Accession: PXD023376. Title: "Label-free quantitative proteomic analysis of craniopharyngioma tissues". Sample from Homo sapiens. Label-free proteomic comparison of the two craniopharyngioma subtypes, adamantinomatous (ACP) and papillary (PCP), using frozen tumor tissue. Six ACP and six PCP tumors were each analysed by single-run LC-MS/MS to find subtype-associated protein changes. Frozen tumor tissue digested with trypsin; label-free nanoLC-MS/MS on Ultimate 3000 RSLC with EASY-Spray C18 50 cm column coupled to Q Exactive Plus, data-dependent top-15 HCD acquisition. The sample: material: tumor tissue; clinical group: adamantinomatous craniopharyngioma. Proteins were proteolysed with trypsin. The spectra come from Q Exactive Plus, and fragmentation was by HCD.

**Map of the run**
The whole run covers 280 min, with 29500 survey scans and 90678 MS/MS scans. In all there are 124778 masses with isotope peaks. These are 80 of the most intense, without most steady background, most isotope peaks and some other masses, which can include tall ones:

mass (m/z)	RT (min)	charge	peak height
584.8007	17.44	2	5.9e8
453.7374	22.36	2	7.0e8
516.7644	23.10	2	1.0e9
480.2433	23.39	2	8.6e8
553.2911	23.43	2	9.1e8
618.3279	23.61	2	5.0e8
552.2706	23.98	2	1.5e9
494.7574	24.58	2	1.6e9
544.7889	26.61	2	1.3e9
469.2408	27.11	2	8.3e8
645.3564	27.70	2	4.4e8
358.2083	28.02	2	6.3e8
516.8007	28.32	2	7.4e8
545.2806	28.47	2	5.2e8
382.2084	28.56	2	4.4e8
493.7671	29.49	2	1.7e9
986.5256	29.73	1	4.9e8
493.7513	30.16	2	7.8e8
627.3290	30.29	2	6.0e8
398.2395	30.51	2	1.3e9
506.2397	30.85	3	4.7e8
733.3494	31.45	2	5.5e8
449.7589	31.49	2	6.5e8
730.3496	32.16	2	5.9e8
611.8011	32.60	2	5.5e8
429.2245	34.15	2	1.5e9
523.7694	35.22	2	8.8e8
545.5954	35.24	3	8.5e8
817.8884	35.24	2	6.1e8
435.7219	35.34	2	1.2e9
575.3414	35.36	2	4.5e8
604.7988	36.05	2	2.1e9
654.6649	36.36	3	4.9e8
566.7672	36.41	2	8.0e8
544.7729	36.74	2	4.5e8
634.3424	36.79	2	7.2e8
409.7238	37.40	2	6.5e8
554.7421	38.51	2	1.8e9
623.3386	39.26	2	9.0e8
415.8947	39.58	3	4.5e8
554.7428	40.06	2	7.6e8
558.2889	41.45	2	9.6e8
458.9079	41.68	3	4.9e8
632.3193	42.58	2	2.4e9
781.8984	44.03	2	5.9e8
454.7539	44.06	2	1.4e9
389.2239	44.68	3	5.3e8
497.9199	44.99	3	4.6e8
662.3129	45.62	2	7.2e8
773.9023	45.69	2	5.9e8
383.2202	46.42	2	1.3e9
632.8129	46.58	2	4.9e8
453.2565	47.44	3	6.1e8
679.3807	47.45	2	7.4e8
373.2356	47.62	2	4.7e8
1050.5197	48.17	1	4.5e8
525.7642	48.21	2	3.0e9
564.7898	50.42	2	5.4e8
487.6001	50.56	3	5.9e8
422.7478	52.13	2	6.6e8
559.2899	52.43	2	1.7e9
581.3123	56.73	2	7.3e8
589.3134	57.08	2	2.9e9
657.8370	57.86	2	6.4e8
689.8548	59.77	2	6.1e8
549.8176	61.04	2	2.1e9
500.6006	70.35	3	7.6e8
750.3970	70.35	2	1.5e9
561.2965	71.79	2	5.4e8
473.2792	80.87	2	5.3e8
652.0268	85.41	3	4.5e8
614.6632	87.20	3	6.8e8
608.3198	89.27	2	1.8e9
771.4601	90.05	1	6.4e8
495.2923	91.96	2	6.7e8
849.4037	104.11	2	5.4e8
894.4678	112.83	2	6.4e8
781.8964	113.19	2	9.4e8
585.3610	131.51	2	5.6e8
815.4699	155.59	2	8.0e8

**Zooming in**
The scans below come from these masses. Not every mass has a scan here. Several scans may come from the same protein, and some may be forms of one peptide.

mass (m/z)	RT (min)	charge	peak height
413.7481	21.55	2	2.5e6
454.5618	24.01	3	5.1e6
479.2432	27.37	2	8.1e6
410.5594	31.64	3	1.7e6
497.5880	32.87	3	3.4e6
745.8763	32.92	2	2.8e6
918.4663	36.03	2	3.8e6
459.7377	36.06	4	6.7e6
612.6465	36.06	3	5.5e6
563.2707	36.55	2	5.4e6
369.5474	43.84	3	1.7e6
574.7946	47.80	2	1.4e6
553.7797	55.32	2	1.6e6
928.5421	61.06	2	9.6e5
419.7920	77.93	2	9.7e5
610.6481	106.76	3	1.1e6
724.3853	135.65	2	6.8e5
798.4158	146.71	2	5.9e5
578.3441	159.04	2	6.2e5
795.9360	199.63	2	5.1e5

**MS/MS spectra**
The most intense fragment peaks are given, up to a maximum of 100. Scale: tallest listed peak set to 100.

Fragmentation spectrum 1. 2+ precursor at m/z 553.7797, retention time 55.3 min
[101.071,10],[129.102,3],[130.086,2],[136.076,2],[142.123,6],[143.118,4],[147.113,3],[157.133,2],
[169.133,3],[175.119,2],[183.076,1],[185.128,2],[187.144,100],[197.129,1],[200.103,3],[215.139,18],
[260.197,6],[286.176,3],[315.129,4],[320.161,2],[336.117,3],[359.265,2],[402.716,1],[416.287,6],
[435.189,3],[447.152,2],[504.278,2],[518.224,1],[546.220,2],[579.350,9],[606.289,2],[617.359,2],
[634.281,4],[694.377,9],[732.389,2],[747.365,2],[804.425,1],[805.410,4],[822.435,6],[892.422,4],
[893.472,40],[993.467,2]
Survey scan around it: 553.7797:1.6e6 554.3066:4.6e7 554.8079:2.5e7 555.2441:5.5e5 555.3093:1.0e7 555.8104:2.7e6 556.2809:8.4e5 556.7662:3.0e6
Best candidate: ITYIDYYR
ID confidence: 55%
Alternative assignments: ITTAMNNDVK (10%)
More than one sequence is compatible with the scan.
Peak labels, assuming the first:
mz,ion
136.076,Y immonium
175.119,y1
187.144,a2
197.129,b2-H2O
215.139,b2
892.422,y6
993.467,y7
Looks chimeric with: TIAQDYGVLK/2 at m/z 554.31, with y1 147.113, y2 260.197, b3 286.176, y3 359.265, y4 416.287, y5 579.350, y6 694.377, y7 822.435, y8 893.472

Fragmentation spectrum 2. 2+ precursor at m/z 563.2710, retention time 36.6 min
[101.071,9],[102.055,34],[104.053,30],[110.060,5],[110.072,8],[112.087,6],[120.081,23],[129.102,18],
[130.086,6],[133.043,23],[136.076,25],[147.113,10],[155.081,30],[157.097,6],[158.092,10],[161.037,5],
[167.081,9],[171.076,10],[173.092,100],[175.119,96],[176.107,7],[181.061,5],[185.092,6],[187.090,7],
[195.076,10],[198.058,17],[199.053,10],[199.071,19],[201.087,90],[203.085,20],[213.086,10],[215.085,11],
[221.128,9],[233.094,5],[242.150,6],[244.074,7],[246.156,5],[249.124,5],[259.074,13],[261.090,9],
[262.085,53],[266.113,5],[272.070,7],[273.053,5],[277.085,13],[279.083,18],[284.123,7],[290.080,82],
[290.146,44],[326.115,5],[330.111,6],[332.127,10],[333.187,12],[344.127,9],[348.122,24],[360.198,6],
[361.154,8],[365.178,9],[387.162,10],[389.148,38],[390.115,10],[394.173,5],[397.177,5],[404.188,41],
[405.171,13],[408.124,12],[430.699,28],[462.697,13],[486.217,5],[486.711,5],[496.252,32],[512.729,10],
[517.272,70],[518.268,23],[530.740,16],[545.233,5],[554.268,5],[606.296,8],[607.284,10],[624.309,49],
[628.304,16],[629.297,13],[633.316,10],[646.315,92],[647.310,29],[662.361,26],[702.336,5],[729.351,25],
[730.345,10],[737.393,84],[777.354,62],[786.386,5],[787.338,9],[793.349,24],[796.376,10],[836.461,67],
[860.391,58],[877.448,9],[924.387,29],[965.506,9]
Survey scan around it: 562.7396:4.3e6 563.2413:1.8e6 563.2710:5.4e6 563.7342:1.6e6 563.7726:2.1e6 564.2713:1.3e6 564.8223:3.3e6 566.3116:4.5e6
Best candidate: C[Carbamidomethyl]EVLQYSAR
ID confidence: 99%
Peak labels:
mz,ion
101.071,Q immonium
102.055,E immonium
112.087,R-NH3 immonium
133.043,a1
136.076,Y immonium
158.092,y1-NH3
175.119,y1
246.156,y2
262.085,a2
272.070,b2-H2O
290.080,b2
333.187,y3
360.198,y6-H2O++
361.154,a3
389.148,b3
496.252,y4
554.268,parent-H2O++
606.296,y5-H2O
607.284,y5-NH3
624.309,y5
737.393,y6
793.349,b6
836.461,y7
965.506,y8
Looks chimeric with: AEM[Oxidation]MELNDR/2 at m/z 562.74, with b2 201.087, y2 290.146, b3 348.122, y3 404.188, y4 517.272, y5 646.315, y6 777.354, y7 924.387

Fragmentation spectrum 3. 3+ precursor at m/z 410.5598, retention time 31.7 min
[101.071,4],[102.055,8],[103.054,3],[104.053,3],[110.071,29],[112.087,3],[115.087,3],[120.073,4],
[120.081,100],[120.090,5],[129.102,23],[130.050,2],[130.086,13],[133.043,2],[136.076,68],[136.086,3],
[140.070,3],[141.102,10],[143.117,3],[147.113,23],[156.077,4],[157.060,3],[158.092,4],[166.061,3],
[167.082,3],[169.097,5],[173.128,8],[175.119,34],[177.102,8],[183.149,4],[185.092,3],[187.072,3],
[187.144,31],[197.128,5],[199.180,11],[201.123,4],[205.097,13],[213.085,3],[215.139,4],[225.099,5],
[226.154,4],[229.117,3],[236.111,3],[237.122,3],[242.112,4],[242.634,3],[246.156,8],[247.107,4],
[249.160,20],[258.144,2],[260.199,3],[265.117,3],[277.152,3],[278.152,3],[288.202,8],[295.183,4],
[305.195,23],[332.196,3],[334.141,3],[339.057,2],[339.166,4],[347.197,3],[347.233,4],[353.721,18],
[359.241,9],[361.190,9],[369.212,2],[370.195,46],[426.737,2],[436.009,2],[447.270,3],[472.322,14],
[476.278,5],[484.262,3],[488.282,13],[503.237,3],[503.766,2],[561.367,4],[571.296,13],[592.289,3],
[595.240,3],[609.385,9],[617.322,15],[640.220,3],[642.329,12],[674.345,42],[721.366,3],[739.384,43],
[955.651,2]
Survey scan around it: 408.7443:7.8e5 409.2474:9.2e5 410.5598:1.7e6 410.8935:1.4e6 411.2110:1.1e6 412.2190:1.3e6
Best candidate: LYTLPASHATR
ID confidence: 98%
Peak labels:
mz,ion
110.071,H immonium
112.087,R-NH3 immonium
136.076,Y immonium
158.092,y1-NH3
175.119,y1
242.634,y4++
249.160,a2
277.152,b2
361.190,y7-H2O++
369.212,internal-LPAS
370.195,y7++
426.737,y8++
484.262,y4
571.296,y5
642.329,y6
721.366,y7-H2O
739.384,y7
Looks chimeric with: FGEEIAR/2 at m/z 411.21, with b2 205.097, y2 246.156, b3 334.141, y3 359.241, y4 488.282, y5 617.322, y6 674.345

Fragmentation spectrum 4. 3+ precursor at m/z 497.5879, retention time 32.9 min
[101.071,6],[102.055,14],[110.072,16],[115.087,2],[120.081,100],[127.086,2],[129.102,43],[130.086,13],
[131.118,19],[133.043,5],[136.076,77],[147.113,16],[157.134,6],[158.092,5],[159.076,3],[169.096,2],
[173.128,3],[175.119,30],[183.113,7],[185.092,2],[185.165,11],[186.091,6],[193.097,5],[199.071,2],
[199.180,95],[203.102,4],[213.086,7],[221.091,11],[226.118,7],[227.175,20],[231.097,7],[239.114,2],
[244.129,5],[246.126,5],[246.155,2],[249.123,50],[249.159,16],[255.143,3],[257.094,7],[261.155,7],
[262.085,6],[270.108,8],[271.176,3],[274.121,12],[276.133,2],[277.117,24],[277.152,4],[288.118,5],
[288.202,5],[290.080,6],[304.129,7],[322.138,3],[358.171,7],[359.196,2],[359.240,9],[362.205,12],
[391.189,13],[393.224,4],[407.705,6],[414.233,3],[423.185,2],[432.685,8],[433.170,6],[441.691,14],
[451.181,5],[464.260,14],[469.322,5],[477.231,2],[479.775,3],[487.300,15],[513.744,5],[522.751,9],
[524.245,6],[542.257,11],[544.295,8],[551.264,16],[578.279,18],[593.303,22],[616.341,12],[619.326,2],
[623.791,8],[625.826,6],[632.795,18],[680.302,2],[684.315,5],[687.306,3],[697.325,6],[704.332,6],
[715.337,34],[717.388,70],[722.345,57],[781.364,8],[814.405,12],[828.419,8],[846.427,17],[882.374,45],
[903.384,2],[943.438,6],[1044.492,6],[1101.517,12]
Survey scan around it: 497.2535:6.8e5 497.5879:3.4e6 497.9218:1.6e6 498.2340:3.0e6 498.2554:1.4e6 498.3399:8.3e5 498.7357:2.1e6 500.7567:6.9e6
Best candidate: LLYGTEVHTDTNK
ID confidence: 99%
Peak labels:
mz,ion
102.055,E immonium
110.072,H immonium
129.102,y1-H2O
130.086,y1-NH3
136.076,Y immonium
147.113,y1
199.180,a2
227.175,b2
244.129,y2-NH3
261.155,y2
270.108,internal-GTE-H2O
288.118,internal-GTE
304.129,internal-YGT-H2O
322.138,internal-YGT
358.171,y6++
362.205,y3
407.705,y7++
451.181,internal-YGTE
477.231,y4
513.744,y9-H2O++
522.751,y9++
542.257,y10-H2O++
551.264,y10++
578.279,y5
623.791,y11-H2O++
632.795,y11++
697.325,y6-H2O
715.337,y6
814.405,y7
943.438,y8
1044.492,y9
1101.517,y10

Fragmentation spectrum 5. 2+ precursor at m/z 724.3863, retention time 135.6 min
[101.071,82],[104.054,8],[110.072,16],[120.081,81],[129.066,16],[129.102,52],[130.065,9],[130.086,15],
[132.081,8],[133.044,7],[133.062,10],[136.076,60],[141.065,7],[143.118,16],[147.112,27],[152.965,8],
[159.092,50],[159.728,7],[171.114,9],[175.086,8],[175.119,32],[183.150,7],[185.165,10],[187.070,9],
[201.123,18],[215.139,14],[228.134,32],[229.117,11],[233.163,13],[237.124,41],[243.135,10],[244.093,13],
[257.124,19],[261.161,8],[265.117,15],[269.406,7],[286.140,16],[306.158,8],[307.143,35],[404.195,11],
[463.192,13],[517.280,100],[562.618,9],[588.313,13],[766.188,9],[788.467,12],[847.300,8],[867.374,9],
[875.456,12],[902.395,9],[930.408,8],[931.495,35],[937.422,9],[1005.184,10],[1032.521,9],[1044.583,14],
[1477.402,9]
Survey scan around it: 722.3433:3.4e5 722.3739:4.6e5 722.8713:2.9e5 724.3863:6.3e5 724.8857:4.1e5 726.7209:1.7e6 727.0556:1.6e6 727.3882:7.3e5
Best candidate: GAQFLTELAPLC[Carbamidomethyl]K
ID confidence: 99%
Peak labels:
mz,ion
101.071,a2
120.081,F immonium
129.066,b2
129.102,y1-H2O
130.086,y1-NH3
133.044,C(cam) immonium
147.112,y1
215.139,internal-LT
233.163,internal-FL-CO
243.135,internal-EL
257.124,b3
261.161,internal-FL
307.143,y2
404.195,b4
517.280,b5
588.313,y5
931.495,b9
1044.583,y9

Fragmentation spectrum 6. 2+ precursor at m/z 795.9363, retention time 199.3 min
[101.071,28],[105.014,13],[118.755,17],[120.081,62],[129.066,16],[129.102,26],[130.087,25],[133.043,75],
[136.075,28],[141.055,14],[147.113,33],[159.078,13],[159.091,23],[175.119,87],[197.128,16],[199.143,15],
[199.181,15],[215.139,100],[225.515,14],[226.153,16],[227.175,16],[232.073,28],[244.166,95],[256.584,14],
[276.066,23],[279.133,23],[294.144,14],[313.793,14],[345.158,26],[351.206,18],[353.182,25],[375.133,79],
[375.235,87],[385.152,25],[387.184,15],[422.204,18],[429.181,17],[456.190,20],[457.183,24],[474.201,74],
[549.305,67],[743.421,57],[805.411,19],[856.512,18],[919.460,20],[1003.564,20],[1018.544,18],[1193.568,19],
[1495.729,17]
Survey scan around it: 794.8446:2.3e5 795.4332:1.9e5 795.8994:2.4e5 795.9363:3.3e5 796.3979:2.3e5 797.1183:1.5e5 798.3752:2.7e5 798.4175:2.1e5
Best candidate: ELC[Carbamidomethyl]ALFIGSELLPK selected as M+1
ID confidence: 90%
Peak labels:
mz,ion
120.081,F immonium
129.102,y1-H2O
130.087,y1-NH3
133.043,C(cam) immonium
147.113,y1
215.139,a2
226.153,y2-H2O
244.166,y2
345.158,internal-LC[Carbamidomethyl]A
385.152,b3-H2O
387.184,internal-IGSE
456.190,b4-H2O
474.201,b4
743.421,y7
856.512,y8

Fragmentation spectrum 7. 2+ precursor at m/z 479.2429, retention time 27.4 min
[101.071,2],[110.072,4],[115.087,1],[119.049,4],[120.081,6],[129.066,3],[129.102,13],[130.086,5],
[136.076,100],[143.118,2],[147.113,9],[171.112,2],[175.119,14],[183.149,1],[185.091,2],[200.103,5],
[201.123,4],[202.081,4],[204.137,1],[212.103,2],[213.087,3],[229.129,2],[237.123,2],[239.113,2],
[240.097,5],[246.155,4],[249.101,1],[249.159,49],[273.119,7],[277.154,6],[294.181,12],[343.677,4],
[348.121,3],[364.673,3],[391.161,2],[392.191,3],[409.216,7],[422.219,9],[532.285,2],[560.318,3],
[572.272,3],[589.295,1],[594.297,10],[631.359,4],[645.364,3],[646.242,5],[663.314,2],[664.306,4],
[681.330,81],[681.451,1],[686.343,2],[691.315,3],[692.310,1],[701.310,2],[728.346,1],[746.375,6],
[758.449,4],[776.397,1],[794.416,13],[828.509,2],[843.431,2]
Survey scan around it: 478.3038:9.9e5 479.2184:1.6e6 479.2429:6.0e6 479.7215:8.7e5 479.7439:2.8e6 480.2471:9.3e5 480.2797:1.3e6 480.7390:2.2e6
Best candidate: YLSNAYAR
ID confidence: 99%
Peak labels:
mz,ion
136.076,Y immonium
175.119,y1
201.123,internal-LS
202.081,internal-SN
229.129,y2-NH3
246.155,y2
249.159,a2
273.119,internal-SNA
277.154,b2
392.191,y3-NH3
409.216,y3
594.297,y5
663.314,y6-H2O
664.306,y6-NH3
681.330,y6
776.397,y7-H2O
794.416,y7

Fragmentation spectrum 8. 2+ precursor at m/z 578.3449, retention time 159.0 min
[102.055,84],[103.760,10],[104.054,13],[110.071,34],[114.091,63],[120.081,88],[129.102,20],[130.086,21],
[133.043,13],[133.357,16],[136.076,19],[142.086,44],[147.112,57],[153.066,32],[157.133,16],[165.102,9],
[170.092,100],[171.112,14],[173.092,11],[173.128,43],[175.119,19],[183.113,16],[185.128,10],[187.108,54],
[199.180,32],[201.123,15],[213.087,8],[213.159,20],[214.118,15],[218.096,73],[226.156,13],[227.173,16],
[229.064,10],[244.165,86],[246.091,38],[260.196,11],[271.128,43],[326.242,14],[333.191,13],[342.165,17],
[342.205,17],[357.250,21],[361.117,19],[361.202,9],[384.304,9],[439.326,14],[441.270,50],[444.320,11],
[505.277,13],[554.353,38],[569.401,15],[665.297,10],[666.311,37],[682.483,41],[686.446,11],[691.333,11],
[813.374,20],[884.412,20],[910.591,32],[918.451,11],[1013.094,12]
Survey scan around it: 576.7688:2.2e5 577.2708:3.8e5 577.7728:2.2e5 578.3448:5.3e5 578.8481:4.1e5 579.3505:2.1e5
Best candidate: NMDIIVLLPK
ID confidence: 99%
Peak labels:
mz,ion
104.054,M immonium
129.102,y1-H2O
130.086,y1-NH3
147.112,y1
218.096,a2
226.156,y2-H2O
229.064,b2-NH3
244.165,y2
246.091,b2
326.242,internal-IIV
342.205,internal-DII
357.250,y3
361.117,b3
439.326,internal-IIVL
441.270,internal-DIIV
569.401,y5
682.483,y6
910.591,y8

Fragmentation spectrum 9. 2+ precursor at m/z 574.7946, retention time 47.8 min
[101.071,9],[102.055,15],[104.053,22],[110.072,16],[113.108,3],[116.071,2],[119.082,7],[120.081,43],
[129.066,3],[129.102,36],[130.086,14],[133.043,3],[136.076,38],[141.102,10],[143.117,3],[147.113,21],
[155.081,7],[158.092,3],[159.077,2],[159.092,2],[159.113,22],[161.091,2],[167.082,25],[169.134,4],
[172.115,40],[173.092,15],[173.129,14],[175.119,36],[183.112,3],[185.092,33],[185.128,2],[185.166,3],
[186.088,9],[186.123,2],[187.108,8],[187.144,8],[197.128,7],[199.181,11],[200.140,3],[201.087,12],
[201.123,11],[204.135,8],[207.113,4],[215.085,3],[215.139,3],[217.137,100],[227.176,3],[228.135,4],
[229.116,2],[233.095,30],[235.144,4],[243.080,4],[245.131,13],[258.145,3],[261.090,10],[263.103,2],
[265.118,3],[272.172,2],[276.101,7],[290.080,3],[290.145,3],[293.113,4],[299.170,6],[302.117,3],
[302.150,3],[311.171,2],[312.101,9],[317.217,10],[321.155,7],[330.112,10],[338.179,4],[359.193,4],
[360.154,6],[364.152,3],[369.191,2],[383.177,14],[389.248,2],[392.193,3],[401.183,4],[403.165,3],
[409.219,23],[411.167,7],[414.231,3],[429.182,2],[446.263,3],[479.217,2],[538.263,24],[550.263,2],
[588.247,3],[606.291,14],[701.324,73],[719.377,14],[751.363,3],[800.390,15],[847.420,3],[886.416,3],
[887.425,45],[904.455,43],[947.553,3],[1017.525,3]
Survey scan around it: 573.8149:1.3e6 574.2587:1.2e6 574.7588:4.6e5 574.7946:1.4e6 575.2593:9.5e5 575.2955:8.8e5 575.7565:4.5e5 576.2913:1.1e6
Best candidate: MIGQIC[Carbamidomethyl]EVAK
ID confidence: 99%
Peak labels:
mz,ion
101.071,Q immonium
102.055,E immonium
104.053,M immonium
129.102,y1-H2O
130.086,y1-NH3
133.043,C(cam) immonium
147.113,y1
200.140,y2-H2O
201.123,y2-NH3
217.137,a2
245.131,b2
299.170,internal-IGQ
302.150,b3
317.217,y3
403.165,internal-IC[Carbamidomethyl]E
446.263,y4
606.291,y5
719.377,y6
847.420,y7
887.425,y8-NH3
904.455,y8
1017.525,y9
Looks chimeric with: EMSVYEAYR/2 at m/z 574.26, with y1 175.119, b2 261.090, y2 338.179, y3 409.219, y4 538.263, y5 701.324, y6 800.390

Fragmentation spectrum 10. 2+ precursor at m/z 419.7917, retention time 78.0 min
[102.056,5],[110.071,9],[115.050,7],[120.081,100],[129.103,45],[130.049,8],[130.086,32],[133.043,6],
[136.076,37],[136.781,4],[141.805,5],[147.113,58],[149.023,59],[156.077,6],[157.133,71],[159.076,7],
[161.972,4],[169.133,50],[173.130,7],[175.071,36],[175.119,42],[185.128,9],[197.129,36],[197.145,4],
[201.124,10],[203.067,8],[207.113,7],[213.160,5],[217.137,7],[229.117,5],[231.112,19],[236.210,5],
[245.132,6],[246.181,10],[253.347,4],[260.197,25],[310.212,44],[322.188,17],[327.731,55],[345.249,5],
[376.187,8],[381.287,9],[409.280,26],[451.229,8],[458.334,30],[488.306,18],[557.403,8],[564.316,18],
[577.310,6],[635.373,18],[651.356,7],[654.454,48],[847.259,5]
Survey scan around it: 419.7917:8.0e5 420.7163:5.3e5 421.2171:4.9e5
Best candidate: ALPVLVVK
ID confidence: 99%
Peak labels:
mz,ion
129.103,y1-H2O
130.086,y1-NH3
147.113,y1
157.133,a2
185.128,b2
246.181,y2
310.212,internal-LPV
327.731,y6++
345.249,y3
409.280,internal-PVLV
458.334,y4
557.403,y5
654.454,y6

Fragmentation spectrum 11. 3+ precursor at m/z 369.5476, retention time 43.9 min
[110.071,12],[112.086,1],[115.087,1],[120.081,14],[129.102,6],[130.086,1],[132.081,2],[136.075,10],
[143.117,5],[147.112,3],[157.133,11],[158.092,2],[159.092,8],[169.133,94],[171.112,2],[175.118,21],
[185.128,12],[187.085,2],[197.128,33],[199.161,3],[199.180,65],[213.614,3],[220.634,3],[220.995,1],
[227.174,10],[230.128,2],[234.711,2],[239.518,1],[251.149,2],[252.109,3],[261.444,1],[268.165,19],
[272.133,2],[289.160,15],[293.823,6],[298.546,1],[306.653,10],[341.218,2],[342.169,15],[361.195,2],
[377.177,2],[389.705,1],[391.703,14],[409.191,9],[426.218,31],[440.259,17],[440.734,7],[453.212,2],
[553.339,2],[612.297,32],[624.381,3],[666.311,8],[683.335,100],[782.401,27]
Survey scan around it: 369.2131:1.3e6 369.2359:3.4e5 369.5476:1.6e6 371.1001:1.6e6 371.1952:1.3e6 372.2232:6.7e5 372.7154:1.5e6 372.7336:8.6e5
Best candidate: ILPVAWHNR selected as M+1
ID confidence: 90%
Peak labels:
mz,ion
110.071,H immonium
112.086,R-NH3 immonium
143.117,internal-VA-CO
158.092,y1-NH3
159.092,W immonium
169.133,internal-PV-CO
171.112,internal-VA
175.118,y1
197.128,internal-PV
199.180,a2
213.614,y3++
227.174,b2
252.109,internal-HN
268.165,internal-PVA
272.133,y2-NH3
289.160,y2
293.823,y7+++
306.653,y4++
342.169,y5++
391.703,y6++
409.191,y3-NH3
426.218,y3
612.297,y4
666.311,y5-NH3
683.335,y5
782.401,y6

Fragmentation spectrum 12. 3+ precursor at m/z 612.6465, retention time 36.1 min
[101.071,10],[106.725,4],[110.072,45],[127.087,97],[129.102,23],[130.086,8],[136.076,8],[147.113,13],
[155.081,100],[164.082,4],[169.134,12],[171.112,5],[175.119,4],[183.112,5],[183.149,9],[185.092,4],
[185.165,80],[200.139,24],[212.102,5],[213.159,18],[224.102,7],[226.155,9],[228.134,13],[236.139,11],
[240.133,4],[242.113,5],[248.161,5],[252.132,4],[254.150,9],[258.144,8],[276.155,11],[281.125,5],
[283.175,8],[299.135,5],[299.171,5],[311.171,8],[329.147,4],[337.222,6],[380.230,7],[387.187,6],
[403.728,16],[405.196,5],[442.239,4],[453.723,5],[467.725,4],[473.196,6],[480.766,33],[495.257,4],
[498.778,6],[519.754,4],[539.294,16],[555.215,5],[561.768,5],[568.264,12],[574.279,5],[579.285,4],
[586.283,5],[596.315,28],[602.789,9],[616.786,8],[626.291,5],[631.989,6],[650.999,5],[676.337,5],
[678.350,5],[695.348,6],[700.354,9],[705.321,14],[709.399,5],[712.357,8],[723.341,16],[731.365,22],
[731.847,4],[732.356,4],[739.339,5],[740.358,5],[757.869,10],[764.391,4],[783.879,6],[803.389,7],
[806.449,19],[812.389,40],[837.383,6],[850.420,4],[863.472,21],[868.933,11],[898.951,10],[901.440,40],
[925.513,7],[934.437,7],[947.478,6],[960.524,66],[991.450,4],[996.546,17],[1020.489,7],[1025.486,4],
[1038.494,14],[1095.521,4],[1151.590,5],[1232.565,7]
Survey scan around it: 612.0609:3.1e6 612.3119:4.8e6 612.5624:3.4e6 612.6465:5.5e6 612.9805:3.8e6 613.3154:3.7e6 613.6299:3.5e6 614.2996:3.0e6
Best candidate: VLGSQEALHPVHYEEK
ID confidence: 99%
Peak labels:
mz,ion
101.071,Q immonium
110.072,H immonium
129.102,y1-H2O
130.086,y1-NH3
136.076,Y immonium
147.113,y1
185.165,a2
213.159,b2
258.144,y2-H2O
276.155,y2
329.147,internal-QEA
387.187,y3-H2O
405.196,y3
519.754,y8++
568.264,y4
626.291,internal-PVHYE
676.337,y11++
705.321,y5
731.365,y12-H2O++
731.847,y12-NH3++
740.358,y12++
783.879,y13++
803.389,y14-H2O++
812.389,y14++
868.933,y15++
901.440,y7
1020.489,y8-H2O
1038.494,y8
1151.590,y9

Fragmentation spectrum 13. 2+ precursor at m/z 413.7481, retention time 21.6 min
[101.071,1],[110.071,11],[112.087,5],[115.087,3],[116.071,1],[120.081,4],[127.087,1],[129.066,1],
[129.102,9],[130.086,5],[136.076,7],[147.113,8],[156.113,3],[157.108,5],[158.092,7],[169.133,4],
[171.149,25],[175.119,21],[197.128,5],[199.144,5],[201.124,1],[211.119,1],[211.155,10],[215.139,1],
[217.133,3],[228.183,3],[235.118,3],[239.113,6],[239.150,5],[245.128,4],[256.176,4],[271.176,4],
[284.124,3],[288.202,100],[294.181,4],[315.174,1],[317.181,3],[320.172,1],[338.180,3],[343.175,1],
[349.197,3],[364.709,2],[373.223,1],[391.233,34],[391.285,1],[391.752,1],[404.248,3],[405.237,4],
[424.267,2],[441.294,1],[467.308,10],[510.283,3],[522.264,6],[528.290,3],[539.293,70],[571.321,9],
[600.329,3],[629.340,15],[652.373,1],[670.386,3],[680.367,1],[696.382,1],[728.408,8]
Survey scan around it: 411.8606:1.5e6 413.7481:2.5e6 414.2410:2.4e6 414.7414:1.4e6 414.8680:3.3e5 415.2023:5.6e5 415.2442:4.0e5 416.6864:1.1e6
Best candidate: RVPADLR
ID confidence: 80%
Alternative assignments: RVPADIR (15%)
The sequence fits with Ile and with Leu.
Peak labels, assuming the first:
mz,ion
112.087,R-NH3 immonium
157.108,y1-H2O
158.092,y1-NH3
169.133,internal-VP-CO
175.119,y1
197.128,internal-VP
228.183,a2
239.150,b2-NH3
256.176,b2
271.176,y2-NH3
284.124,internal-PAD
288.202,y2
405.237,parent-NH3++
424.267,b4
522.264,b5-NH3
539.293,b5
571.321,y5
652.373,b6
670.386,y6

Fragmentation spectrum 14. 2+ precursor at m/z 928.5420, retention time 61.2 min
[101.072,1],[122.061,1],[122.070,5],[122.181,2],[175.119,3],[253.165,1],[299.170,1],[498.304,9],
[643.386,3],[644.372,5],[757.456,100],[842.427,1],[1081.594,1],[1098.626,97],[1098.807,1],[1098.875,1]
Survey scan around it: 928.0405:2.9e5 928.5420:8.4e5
Best candidate: unidentified

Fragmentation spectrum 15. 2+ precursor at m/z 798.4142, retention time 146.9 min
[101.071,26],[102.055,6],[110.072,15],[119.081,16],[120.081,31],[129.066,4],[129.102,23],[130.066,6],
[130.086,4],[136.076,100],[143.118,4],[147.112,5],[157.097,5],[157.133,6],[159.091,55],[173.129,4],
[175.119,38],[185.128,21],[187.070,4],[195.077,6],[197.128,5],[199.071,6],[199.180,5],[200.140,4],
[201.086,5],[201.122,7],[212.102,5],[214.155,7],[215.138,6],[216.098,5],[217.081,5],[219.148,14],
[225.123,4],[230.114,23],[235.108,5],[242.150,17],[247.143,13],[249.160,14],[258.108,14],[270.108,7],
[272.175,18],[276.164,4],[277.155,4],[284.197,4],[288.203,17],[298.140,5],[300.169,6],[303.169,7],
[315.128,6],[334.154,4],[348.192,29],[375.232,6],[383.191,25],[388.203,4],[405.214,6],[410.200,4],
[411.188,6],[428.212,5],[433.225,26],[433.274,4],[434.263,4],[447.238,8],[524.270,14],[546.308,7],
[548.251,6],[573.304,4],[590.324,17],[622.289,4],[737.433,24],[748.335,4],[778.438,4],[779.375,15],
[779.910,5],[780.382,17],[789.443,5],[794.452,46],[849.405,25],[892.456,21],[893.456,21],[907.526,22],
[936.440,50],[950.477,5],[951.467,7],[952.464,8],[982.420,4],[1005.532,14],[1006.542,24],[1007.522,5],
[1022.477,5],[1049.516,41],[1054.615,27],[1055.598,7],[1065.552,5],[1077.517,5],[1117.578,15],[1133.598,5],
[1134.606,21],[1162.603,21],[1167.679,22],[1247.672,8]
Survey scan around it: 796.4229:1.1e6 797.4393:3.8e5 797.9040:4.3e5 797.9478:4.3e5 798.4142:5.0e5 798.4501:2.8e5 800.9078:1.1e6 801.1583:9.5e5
Best candidate: VFWLLSGSDSQVTR selected as M+1
ID confidence: 99%
Peak labels:
mz,ion
101.071,Q immonium
120.081,F immonium
159.091,W immonium
175.119,y1
219.148,a2
247.143,b2
276.164,y2
375.232,y3
433.225,b3
447.238,internal-FWL
546.308,b4
573.304,y5-NH3
590.324,y5
849.405,y8
936.440,y9
1049.516,y10
1162.603,y11

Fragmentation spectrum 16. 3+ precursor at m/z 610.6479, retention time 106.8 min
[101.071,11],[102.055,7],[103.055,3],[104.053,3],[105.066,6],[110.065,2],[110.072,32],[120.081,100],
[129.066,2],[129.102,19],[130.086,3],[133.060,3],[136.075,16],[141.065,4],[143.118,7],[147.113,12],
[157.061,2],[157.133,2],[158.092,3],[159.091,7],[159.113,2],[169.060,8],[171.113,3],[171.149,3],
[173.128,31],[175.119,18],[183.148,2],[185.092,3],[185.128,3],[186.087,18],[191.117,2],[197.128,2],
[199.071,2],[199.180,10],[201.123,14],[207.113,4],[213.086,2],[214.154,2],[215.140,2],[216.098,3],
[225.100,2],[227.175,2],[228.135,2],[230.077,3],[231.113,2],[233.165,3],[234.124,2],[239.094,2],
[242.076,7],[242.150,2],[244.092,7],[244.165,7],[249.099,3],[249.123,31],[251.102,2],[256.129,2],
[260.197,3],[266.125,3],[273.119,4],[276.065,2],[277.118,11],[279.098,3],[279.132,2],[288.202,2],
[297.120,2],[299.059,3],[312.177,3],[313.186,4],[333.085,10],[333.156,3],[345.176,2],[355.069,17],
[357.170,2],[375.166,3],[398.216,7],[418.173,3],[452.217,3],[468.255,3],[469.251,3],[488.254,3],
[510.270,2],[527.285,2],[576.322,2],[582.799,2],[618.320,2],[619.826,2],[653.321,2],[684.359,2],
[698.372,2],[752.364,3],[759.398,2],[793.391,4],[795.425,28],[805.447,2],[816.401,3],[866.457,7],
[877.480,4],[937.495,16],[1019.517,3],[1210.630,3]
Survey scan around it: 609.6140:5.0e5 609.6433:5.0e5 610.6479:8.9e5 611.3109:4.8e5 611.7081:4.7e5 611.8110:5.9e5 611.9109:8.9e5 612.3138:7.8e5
Best candidate: ANSFTVSSVAAPSWLHR
ID confidence: 99%
Peak labels:
mz,ion
110.072,H immonium
120.081,F immonium
158.092,a2
159.091,W immonium
169.060,b2-NH3
175.119,y1
186.087,b2
242.150,internal-VAA
256.129,internal-APS
273.119,b3
312.177,y2
345.176,internal-SSVA
398.216,y6++
469.251,y8++
510.270,y9-NH3++
698.372,y5
795.425,y6
866.457,y7
937.495,y8
1210.630,y11

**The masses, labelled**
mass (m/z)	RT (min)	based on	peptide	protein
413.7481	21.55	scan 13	RVPADLR (I or L uncertain)	ATP1A2 (or a close relative)
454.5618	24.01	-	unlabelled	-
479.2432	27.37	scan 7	YLSNAYAR	CLIC1
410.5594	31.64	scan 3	LYTLPASHATR	TSC2
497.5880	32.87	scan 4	LLYGTEVHTDTNK	CLIC1
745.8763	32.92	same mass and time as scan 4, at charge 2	LLYGTEVHTDTNK	CLIC1
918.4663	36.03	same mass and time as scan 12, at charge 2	VLGSQEALHPVHYEEK	MAOA
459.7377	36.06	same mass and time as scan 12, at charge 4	VLGSQEALHPVHYEEK	MAOA
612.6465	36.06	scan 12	VLGSQEALHPVHYEEK	MAOA
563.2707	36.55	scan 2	C[Carbamidomethyl]EVLQYSAR	NDUFA10
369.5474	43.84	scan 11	ILPVAWHNR selected as M+1	-
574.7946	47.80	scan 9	MIGQIC[Carbamidomethyl]EVAK	TSC2
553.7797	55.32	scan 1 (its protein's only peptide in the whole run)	ITYIDYYR (uncertain)	PIWIL3, if the peptide is right (rests on one peptide)
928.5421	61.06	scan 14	unlabelled	-
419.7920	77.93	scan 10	ALPVLVVK	TSC2
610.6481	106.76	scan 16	ANSFTVSSVAAPSWLHR	HDLBP
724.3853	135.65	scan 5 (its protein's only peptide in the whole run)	GAQFLTELAPLC[Carbamidomethyl]K	ABITRAM (rests on one peptide)
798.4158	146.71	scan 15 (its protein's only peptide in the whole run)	VFWLLSGSDSQVTR selected as M+1	THNSL2 (rests on one peptide)
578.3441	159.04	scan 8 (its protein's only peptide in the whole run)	NMDIIVLLPK	THNSL2 (rests on one peptide)
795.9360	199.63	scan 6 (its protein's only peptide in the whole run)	ELC[Carbamidomethyl]ALFIGSELLPK selected as M+1	THNSL2 (rests on one peptide)

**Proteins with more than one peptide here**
- Scans 3, 9 and 10: 3 peptides of Tuberin (TSC2, P49815). These scans cover residues 60-69, 575-585 and 822-829 of its 1807 residues.
- Scans 4 and 7: 2 peptides of Chloride intracellular channel protein 1 (CLIC1, O00299). These scans cover residues 67-79 and 209-216 of its 241 residues.
- Scans 6, 8 and 15: 3 peptides of Threonine synthase-like 2 (THNSL2, Q86YJ6). These scans cover residues 57-70, 158-167 and 325-338 of its 484 residues.